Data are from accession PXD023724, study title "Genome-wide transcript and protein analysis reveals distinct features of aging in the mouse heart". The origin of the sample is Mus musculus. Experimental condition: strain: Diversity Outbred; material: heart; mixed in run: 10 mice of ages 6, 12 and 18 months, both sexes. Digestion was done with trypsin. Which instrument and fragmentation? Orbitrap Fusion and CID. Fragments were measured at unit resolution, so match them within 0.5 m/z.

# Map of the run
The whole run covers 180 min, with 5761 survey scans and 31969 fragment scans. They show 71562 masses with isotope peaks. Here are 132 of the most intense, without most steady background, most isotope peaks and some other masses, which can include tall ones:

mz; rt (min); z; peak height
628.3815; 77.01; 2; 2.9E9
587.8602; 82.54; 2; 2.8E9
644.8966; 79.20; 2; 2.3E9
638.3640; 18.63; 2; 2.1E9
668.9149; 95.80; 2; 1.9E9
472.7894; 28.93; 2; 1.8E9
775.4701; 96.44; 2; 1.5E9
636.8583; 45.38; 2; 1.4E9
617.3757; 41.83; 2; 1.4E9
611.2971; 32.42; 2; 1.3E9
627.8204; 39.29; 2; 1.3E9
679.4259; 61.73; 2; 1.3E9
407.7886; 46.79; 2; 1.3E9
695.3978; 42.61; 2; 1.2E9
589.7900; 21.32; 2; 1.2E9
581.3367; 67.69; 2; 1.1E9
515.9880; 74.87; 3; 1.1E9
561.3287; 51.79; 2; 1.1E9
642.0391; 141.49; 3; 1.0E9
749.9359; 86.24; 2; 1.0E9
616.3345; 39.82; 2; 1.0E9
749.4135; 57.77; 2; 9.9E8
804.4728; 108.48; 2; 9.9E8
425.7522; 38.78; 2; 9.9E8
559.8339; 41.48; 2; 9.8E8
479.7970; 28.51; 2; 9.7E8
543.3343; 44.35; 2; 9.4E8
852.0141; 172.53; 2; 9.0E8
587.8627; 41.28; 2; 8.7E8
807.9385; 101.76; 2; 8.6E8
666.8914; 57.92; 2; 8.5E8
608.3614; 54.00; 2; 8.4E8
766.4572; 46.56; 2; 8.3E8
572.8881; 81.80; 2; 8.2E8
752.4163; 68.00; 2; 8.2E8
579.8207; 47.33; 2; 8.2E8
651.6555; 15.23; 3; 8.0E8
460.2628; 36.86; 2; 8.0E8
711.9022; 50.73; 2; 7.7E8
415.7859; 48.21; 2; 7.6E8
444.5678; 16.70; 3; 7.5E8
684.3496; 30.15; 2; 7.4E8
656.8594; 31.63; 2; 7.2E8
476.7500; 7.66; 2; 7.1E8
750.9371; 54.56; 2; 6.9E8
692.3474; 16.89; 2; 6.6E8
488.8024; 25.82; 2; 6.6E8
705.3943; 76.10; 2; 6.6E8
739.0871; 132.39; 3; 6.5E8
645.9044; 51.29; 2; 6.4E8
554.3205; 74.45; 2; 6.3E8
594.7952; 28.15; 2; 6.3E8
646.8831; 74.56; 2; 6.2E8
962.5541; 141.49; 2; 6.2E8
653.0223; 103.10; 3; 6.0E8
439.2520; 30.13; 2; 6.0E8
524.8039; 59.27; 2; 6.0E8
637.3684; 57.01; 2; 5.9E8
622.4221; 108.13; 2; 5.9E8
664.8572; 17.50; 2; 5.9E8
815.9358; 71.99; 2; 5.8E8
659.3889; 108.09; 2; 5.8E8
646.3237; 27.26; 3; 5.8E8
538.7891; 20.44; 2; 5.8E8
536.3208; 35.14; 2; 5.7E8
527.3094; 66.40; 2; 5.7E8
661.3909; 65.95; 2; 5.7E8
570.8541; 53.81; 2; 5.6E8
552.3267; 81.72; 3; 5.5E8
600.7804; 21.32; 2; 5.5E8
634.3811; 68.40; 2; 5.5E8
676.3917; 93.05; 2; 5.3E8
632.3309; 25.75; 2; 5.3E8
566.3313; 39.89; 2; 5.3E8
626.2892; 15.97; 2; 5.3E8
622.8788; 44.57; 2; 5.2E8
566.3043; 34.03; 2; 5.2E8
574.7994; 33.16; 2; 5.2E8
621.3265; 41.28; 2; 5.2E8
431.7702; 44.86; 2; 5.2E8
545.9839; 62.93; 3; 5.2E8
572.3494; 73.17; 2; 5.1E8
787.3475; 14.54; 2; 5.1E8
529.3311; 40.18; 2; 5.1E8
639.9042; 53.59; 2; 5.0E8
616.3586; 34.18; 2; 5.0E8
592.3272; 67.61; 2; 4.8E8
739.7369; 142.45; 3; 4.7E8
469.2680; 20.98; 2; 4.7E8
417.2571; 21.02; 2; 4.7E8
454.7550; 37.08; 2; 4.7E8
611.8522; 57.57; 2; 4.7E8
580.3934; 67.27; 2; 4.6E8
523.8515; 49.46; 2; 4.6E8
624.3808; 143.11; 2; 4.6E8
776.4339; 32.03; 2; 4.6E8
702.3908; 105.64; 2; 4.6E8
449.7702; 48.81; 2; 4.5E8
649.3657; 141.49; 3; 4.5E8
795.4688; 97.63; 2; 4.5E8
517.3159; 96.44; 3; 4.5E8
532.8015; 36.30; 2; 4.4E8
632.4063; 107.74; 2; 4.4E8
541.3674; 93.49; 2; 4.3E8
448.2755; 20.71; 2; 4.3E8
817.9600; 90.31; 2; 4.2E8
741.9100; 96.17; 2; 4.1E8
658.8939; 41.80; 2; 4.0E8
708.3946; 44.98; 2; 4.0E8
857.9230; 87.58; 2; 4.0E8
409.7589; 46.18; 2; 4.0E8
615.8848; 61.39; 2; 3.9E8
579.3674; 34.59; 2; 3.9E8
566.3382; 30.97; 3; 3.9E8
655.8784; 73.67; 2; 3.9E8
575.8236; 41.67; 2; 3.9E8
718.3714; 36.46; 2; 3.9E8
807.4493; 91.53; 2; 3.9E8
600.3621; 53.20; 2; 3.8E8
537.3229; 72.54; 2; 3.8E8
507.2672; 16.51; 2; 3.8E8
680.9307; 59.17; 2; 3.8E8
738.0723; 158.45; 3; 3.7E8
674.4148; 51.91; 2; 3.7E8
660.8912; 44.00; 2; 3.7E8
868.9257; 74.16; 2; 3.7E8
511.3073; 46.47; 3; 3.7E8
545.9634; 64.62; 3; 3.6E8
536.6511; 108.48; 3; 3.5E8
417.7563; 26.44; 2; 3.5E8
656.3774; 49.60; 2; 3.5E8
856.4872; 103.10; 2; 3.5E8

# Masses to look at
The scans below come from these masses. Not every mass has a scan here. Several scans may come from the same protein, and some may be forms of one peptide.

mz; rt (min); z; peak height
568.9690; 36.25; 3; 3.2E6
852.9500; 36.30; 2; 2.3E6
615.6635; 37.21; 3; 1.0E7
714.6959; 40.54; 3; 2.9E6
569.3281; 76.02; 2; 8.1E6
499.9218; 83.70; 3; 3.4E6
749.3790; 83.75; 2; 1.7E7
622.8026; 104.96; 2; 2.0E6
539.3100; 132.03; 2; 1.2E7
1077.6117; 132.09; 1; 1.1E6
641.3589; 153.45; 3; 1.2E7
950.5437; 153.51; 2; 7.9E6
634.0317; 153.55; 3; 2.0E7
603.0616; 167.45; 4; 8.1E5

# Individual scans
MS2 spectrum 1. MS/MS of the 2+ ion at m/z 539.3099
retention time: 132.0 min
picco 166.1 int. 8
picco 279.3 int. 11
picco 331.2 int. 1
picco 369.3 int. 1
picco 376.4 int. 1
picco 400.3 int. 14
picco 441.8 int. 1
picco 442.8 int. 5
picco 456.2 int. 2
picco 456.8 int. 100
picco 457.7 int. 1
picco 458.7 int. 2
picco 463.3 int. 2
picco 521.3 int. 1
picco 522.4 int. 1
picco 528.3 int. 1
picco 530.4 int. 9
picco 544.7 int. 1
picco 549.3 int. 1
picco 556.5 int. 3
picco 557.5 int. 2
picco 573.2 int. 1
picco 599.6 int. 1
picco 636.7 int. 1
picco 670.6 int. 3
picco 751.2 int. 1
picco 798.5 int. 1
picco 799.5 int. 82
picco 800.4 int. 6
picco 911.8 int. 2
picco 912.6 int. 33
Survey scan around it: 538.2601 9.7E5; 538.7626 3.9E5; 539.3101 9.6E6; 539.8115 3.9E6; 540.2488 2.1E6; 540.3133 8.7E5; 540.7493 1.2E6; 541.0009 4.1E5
Peptide candidates:
1. [TMT6plex]-INVNEIF - very high, 98%
Protein: Ras-related protein Rap-1A (Rap1a, P62835) (or a close relative)
Fragment annotation: 166.1 is y1; 279.3 is y2; 530.4 is p-18(2+); 556.5 is b3; 670.6 is b4; 799.5 is b5; 800.4 is b5 isotope; 912.6 is b6

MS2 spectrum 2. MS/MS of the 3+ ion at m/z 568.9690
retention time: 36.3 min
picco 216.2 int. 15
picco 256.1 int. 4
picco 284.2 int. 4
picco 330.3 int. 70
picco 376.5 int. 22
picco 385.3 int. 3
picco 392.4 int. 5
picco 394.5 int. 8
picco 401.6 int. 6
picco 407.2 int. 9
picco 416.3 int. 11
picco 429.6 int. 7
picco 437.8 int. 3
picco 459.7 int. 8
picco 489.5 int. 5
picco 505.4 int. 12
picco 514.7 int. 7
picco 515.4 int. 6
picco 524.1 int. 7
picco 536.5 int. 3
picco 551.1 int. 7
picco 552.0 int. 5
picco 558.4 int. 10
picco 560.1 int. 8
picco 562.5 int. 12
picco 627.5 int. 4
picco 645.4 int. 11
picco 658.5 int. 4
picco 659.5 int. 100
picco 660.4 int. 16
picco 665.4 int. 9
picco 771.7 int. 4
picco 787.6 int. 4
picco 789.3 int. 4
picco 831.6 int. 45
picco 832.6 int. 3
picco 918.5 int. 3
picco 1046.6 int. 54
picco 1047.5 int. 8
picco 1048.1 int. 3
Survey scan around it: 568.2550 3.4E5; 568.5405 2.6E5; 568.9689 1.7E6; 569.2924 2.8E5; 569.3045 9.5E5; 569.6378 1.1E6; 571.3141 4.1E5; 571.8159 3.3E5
Peptide candidates:
1. [TMT6plex]-NDVSWSQPGEK[TMT6plex] - very high, 99%
Protein: Phosphatidylinositol-binding clathrin assembly protein (Picalm, Q7M6Y3)
Fragment annotation: 330.3 is y4(2+); 376.5 is y1; 394.5 is y5(2+); 407.2 is b5-18(2+); 416.3 is b5(2+); 437.8 is y6(2+); 505.4 is y2; 524.1 is b7(2+); 558.4 is b3; 562.5 is y3; 627.5 is b4-18; 645.4 is b4; 659.5 is y4; 660.4 is y4 isotope; 665.4 is b10(2+); 787.6 is y5; 831.6 is b5; 832.6 is b5 isotope; 918.5 is b6; 1046.6 is b7; 1047.5 is b7 isotope

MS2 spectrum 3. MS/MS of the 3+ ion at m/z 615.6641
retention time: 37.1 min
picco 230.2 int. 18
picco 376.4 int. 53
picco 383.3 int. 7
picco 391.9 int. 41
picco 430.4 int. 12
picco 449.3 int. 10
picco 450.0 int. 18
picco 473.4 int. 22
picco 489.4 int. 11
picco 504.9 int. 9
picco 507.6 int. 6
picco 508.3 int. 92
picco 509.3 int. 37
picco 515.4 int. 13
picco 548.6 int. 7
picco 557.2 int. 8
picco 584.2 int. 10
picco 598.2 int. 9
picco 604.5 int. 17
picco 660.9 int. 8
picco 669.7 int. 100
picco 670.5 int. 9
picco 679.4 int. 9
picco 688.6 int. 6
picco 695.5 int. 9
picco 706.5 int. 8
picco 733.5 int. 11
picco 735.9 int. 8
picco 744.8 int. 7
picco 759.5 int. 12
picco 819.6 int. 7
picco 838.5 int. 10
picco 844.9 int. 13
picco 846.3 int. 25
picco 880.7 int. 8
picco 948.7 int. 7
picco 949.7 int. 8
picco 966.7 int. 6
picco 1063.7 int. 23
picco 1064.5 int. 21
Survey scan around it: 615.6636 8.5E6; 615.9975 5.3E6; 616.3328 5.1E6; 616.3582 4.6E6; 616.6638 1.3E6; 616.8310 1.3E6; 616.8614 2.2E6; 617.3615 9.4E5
Peptide candidates:
1. [TMT6plex]-YDPTIEDSYRK[TMT6plex] - very high, 99%
Protein: Ras-related protein Rap-1A (Rap1a, P62835) (or a close relative)
Fragment annotation: 376.4 is y1; 391.9 is y4(2+); 449.3 is y5(2+); 504.9 is y6-18(2+); 508.3 is b2; 509.3 is b2 isotope; 515.4 is y2-17; 669.7 is y9(2+); 688.6 is b4-18; 695.5 is y3; 706.5 is b4; 819.6 is b5; 948.7 is b6; 1063.7 is b7

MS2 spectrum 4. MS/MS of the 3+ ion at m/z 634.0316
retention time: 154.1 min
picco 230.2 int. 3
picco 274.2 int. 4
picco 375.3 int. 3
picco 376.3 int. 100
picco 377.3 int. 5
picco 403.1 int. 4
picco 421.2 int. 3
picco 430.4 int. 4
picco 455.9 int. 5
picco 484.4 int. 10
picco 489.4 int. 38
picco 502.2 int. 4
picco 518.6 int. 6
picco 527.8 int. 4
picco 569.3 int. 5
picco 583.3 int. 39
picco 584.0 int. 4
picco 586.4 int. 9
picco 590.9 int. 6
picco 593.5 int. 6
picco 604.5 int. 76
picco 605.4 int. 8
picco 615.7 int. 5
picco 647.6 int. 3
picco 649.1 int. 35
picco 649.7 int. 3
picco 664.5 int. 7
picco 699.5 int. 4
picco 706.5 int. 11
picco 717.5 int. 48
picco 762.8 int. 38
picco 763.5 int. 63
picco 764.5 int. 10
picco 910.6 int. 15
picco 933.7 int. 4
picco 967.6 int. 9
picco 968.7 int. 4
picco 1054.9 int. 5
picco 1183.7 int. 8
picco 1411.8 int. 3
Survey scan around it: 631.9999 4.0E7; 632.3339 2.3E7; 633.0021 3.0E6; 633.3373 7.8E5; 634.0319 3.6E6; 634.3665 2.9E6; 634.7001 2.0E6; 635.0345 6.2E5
Peptide candidates:
1. [TMT6plex]-SIYAVFGSEIDLK[TMT6plex] - very high, 99%
Protein: Platelet glycoprotein 4 (Cd36, Q08857)
Fragment annotation: 376.3 is y1; 377.3 is y1 isotope; 430.4 is b2; 455.9 is b6(2+); 484.4 is b7(2+); 489.4 is y2; 527.8 is b8(2+); 569.3 is y8(2+); 583.3 is b9-18(2+); 586.4 is y3-18; 593.5 is b3; 604.5 is y3; 605.4 is y3 isotope; 649.1 is b10(2+); 664.5 is b4; 699.5 is y4-18; 706.5 is b11(2+); 717.5 is y4; 762.8 is b12(2+); 763.5 is b5; 764.5 is b5 isotope; 910.6 is b6; 933.7 is y6; 967.6 is b7; 968.7 is b7 isotope; 1183.7 is b9; 1411.8 is b11

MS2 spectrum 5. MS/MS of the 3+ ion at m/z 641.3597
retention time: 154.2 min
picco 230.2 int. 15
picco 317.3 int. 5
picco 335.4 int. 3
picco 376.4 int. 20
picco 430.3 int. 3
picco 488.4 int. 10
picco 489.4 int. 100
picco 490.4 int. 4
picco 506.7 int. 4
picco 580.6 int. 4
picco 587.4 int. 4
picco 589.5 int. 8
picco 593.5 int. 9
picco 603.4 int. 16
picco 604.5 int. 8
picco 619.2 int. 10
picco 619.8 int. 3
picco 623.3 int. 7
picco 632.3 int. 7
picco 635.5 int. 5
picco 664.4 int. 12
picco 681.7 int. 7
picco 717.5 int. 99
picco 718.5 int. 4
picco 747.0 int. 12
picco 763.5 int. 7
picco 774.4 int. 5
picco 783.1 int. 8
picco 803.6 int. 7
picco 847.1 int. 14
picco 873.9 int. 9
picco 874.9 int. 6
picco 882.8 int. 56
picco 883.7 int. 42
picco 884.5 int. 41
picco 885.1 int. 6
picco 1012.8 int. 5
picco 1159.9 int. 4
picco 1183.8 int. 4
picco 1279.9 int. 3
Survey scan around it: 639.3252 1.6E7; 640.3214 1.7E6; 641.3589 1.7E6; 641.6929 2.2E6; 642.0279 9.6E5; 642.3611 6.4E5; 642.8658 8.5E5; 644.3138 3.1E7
Against scan 4, the neutral mass is about 21.98 Da heavier. The peaks in common include scan 4's b2, b3, b4, b5, y1, y2 and y4. Shifted by that mass, divided by the ion's charge: scan 4's y8(2+) to 580.6.
Peptide candidates:
1. [TMT6plex]-SIYAVFGSEIDLK[TMT6plex], carrying a sodium ion in place of a proton (+21.982 Da) at an undetermined site - high, 90%
Protein: Platelet glycoprotein 4 (Cd36, Q08857)
Fragment annotation: 317.3 is b1; 376.4 is y1; 430.3 is b2; 489.4 is y2; 490.4 is y2 isotope; 506.7 is y7(2+); 580.6 is y8(2+); 587.4 is y3-17; 593.5 is b3; 603.4 is b9(2+); 635.5 is p-18(3+); 664.4 is b4; 717.5 is y4; 718.5 is y4 isotope; 747.0 is y11(2+); 763.5 is b5; 803.6 is y12(2+)

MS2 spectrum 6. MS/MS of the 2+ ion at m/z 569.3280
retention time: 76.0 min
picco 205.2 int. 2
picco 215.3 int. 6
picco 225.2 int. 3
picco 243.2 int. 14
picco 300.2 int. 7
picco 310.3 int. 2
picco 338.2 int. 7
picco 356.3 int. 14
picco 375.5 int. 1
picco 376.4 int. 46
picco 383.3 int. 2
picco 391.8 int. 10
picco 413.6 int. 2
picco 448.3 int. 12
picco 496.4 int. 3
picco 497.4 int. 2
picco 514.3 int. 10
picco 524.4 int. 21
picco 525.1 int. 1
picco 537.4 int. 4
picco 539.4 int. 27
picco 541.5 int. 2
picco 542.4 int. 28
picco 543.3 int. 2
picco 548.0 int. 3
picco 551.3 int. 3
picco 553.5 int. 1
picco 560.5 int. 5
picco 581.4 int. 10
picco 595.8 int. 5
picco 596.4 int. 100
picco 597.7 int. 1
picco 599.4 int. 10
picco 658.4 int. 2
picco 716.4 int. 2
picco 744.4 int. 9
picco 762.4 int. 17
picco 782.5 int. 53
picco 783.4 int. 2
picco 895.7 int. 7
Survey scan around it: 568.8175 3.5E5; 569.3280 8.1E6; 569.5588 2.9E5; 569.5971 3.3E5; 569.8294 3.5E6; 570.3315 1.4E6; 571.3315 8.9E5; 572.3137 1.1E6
Peptide candidates:
1. ELLWGYK[TMT6plex] - very high, 99%
Protein: Platelet glycoprotein 4 (Cd36, Q08857) (or a close relative)
Fragment annotation: 215.3 is a2; 225.2 is b2-18; 243.2 is b2; 338.2 is b3-18; 356.3 is b3; 376.4 is y1; 391.8 is y4(2+); 448.3 is y5(2+); 514.3 is a4; 524.4 is b4-18; 539.4 is y2; 542.4 is b4; 543.3 is b4 isotope; 560.5 is p-18(2+); 581.4 is b5-18; 596.4 is y3; 599.4 is b5; 744.4 is b6-18; 762.4 is b6; 782.5 is y4; 783.4 is y4 isotope; 895.7 is y5

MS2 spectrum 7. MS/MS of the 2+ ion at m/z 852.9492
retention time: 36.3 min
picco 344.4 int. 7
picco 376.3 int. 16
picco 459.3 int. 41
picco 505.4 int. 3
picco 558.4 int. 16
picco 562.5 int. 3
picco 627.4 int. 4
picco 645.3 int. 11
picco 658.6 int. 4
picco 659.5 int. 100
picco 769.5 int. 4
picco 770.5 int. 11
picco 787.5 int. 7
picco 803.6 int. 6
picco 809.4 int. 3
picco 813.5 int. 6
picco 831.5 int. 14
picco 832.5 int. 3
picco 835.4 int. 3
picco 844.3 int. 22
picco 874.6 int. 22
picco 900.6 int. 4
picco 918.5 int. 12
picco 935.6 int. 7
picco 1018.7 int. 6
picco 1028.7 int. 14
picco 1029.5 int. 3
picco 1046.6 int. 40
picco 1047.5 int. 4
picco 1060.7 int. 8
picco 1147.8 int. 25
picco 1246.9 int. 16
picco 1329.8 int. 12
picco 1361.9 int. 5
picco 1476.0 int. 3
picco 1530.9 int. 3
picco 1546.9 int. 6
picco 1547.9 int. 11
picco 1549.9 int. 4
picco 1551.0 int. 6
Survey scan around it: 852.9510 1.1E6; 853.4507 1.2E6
Same neutral mass as scan 2, in a different charge state and at about the same time. Recurring here: scan 2's b5, b6, b7, y1, y2, y3, y4 and y5.
Peptide candidates:
1. [TMT6plex]-NDVSWSQPGEK[TMT6plex] - very high, 99%
Protein: Phosphatidylinositol-binding clathrin assembly protein (Picalm, Q7M6Y3)
Fragment annotation: 344.4 is b1; 376.3 is y1; 459.3 is b2; 505.4 is y2; 558.4 is b3; 562.5 is y3; 627.4 is b4-18; 645.3 is b4; 659.5 is y4; 769.5 is y5-18; 770.5 is y5-17; 787.5 is y5; 803.6 is a5; 813.5 is b5-18; 831.5 is b5; 832.5 is b5 isotope; 844.3 is p-18(2+); 874.6 is y6; 900.6 is b6-18; 918.5 is b6; 1028.7 is b7-18; 1046.6 is b7; 1047.5 is b7 isotope; 1060.7 is y7; 1147.8 is y8; 1246.9 is y9; 1329.8 is b10; 1361.9 is y10

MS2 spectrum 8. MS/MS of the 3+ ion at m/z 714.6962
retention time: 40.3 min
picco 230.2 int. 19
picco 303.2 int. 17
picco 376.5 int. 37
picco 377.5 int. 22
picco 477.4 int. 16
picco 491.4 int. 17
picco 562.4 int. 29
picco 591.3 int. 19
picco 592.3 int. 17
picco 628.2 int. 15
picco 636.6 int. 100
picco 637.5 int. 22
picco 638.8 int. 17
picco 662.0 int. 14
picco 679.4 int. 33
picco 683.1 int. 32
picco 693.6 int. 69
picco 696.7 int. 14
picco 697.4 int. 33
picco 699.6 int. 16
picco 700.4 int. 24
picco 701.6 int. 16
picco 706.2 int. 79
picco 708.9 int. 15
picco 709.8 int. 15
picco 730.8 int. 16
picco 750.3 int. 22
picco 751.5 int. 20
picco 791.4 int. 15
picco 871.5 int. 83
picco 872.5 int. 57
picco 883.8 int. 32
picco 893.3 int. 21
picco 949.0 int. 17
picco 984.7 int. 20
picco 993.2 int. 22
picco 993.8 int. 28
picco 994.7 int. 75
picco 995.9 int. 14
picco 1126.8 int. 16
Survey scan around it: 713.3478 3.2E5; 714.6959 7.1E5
Peptide candidates: no peptide assigned

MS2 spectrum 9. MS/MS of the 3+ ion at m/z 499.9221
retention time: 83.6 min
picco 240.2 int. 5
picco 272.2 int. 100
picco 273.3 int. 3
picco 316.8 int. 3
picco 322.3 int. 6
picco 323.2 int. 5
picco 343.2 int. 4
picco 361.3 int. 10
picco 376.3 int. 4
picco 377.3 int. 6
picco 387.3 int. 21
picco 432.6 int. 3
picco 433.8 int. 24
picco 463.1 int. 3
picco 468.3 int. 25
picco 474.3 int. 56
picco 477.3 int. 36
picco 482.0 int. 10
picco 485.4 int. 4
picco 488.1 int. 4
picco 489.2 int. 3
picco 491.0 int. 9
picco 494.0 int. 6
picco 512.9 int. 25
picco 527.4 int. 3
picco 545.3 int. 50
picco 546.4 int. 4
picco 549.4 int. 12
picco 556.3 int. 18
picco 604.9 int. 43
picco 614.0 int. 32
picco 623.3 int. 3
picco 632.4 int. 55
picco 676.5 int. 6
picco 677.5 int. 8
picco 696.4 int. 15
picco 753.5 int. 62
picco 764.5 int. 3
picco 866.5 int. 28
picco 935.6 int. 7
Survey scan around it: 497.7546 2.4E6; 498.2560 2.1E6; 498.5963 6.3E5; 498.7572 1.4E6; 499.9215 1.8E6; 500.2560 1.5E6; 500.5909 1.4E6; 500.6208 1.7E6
Peptide candidates:
1. [TMT6plex]-DGFFGLSASDPR - very high, 99%
Protein: Laminin subunit beta-2 (Lamb2, Q61292)
Fragment annotation: 272.2 is y2; 316.8 is y6(2+); 387.3 is y3; 433.8 is b6(2+); 468.3 is b7-18(2+); 474.3 is y4; 477.3 is b7(2+); 512.9 is b8(2+); 527.4 is y5-18; 545.3 is y5; 546.4 is y5 isotope; 549.4 is b3; 556.3 is b9(2+); 604.9 is b10-18(2+); 614.0 is b10(2+); 632.4 is y6; 696.4 is b4; 753.5 is b5; 866.5 is b6; 935.6 is b7-18

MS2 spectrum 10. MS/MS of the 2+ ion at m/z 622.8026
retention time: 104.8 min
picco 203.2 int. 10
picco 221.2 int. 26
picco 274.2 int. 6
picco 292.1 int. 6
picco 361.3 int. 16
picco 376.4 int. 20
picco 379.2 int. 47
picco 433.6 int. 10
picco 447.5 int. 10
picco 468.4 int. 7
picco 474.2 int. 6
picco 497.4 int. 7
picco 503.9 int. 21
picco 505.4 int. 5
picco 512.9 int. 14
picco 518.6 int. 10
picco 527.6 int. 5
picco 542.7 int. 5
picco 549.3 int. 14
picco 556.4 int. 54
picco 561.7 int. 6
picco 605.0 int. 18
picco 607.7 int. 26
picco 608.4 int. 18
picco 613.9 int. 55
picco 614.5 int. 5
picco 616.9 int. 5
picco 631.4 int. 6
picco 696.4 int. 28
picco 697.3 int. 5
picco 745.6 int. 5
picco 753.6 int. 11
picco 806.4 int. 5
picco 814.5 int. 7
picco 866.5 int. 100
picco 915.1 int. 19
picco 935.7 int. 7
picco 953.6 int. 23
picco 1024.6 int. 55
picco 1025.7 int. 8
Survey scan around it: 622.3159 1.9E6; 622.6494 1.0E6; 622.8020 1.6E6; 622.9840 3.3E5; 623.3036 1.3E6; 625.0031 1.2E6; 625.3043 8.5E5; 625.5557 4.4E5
Relative to scan 9, the neutral mass is about 253.15 Da lighter. Recurring here: scan 9's b6. Moved by the same mass: that scan's y4 to 221.2 (y2 here), y5 to 292.1 (y3 here), y6 to 379.2 (y4 here).
Peptide candidates:
1. [TMT6plex]-DGFFGLSASD - very high, 99%
Protein: Laminin subunit beta-2 (Lamb2, Q61292)
Fragment annotation: 203.2 is y2-18; 221.2 is y2; 274.2 is y3-18; 292.1 is y3; 361.3 is y4-18; 379.2 is y4; 474.2 is y5-18; 549.3 is y6 or b3; 613.9 is p-18(2+); 696.4 is b4 or y7; 866.5 is b6; 935.7 is b7-18; 953.6 is b7; 1024.6 is b8; 1025.7 is b8 isotope

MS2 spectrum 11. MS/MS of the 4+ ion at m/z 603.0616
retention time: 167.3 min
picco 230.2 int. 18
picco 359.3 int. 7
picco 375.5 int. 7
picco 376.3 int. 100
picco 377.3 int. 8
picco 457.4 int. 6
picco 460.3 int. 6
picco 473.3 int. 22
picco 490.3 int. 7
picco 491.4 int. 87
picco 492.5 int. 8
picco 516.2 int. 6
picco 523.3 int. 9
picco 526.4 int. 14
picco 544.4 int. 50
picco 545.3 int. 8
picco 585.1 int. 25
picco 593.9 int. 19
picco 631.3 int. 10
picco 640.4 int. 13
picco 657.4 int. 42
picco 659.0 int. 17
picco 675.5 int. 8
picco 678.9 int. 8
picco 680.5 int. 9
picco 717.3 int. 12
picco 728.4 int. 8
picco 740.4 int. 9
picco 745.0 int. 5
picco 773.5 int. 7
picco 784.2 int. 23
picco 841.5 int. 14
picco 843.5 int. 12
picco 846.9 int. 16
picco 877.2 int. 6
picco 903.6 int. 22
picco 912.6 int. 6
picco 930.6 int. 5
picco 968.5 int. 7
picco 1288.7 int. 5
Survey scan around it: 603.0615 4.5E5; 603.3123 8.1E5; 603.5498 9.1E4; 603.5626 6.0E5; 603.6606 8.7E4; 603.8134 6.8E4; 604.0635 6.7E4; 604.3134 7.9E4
Peptide candidates:
1. [TMT6plex]-LGGSLADSYLDEGFLLDK[TMT6plex] with a calcium ion in place of two protons (+37.947 Da) (unlocalised) - high, 90%
Protein: T-complex protein 1 subunit beta (Cct2, P80314)
Fragment annotation: 376.3 is y1; 377.3 is y1 isotope; 457.4 is b3; 473.3 is y2-18; 491.4 is y2; 492.5 is y2 isotope; 526.4 is b4-18; 544.4 is b4; 545.3 is b4 isotope; 657.4 is b5; 659.0 is y9(2+); 680.5 is b11(2+); 728.4 is b6; 740.4 is y10(2+); 745.0 is b12(2+); 773.5 is b13(2+); 784.2 is y11(2+); 841.5 is y12(2+); 843.5 is b7; 846.9 is b14(2+); 877.2 is y13(2+); 903.6 is b15(2+) or y6-18; 912.6 is b8-18; 930.6 is b8

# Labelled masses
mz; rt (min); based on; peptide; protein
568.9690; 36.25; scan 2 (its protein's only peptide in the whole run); [TMT6plex]-NDVSWSQPGEK[TMT6plex]; Picalm (rests on one peptide)
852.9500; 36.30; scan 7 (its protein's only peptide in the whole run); [TMT6plex]-NDVSWSQPGEK[TMT6plex]; Picalm (rests on one peptide)
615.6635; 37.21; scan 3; [TMT6plex]-YDPTIEDSYRK[TMT6plex]; Rap1a (or a close relative)
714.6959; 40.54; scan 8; unknown; -
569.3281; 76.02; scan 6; ELLWGYK[TMT6plex]; Cd36 (or a close relative)
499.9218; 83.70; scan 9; [TMT6plex]-DGFFGLSASDPR; Lamb2
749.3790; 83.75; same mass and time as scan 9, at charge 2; [TMT6plex]-DGFFGLSASDPR; Lamb2
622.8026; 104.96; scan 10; [TMT6plex]-DGFFGLSASD; Lamb2
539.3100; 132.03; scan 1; [TMT6plex]-INVNEIF; Rap1a (or a close relative)
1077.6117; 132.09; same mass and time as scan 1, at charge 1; [TMT6plex]-INVNEIF; Rap1a (or a close relative)
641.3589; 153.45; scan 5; [TMT6plex]-SIYAVFGSEIDLK[TMT6plex] + a sodium ion in place of a proton (+21.982 Da) (site open); Cd36
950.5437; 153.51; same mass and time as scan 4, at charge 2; [TMT6plex]-SIYAVFGSEIDLK[TMT6plex]; Cd36
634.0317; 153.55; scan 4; [TMT6plex]-SIYAVFGSEIDLK[TMT6plex]; Cd36
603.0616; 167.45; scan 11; [TMT6plex]-LGGSLADSYLDEGFLLDK[TMT6plex] and a calcium ion in place of two protons (+37.947 Da), position not fixed by the fragments; Cct2

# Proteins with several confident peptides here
- Scans 1 and 3: 2 peptides of Ras-related protein Rap-1A (Rap1a, P62835). These scans cover residues 32-42 and 152-158 of its 184 residues. Each could also come from a close relative.
- Scans 4, 5 and 6: 2 peptides of Platelet glycoprotein 4 (Cd36, Q08857). These scans cover residues 177-183 and 274-286 of its 472 residues. 1 of the peptides could also come from a close relative.
- Scans 9 and 10: 2 peptides of Laminin subunit beta-2 (Lamb2, Q61292). These scans cover residues 457-468 of its 1799 residues.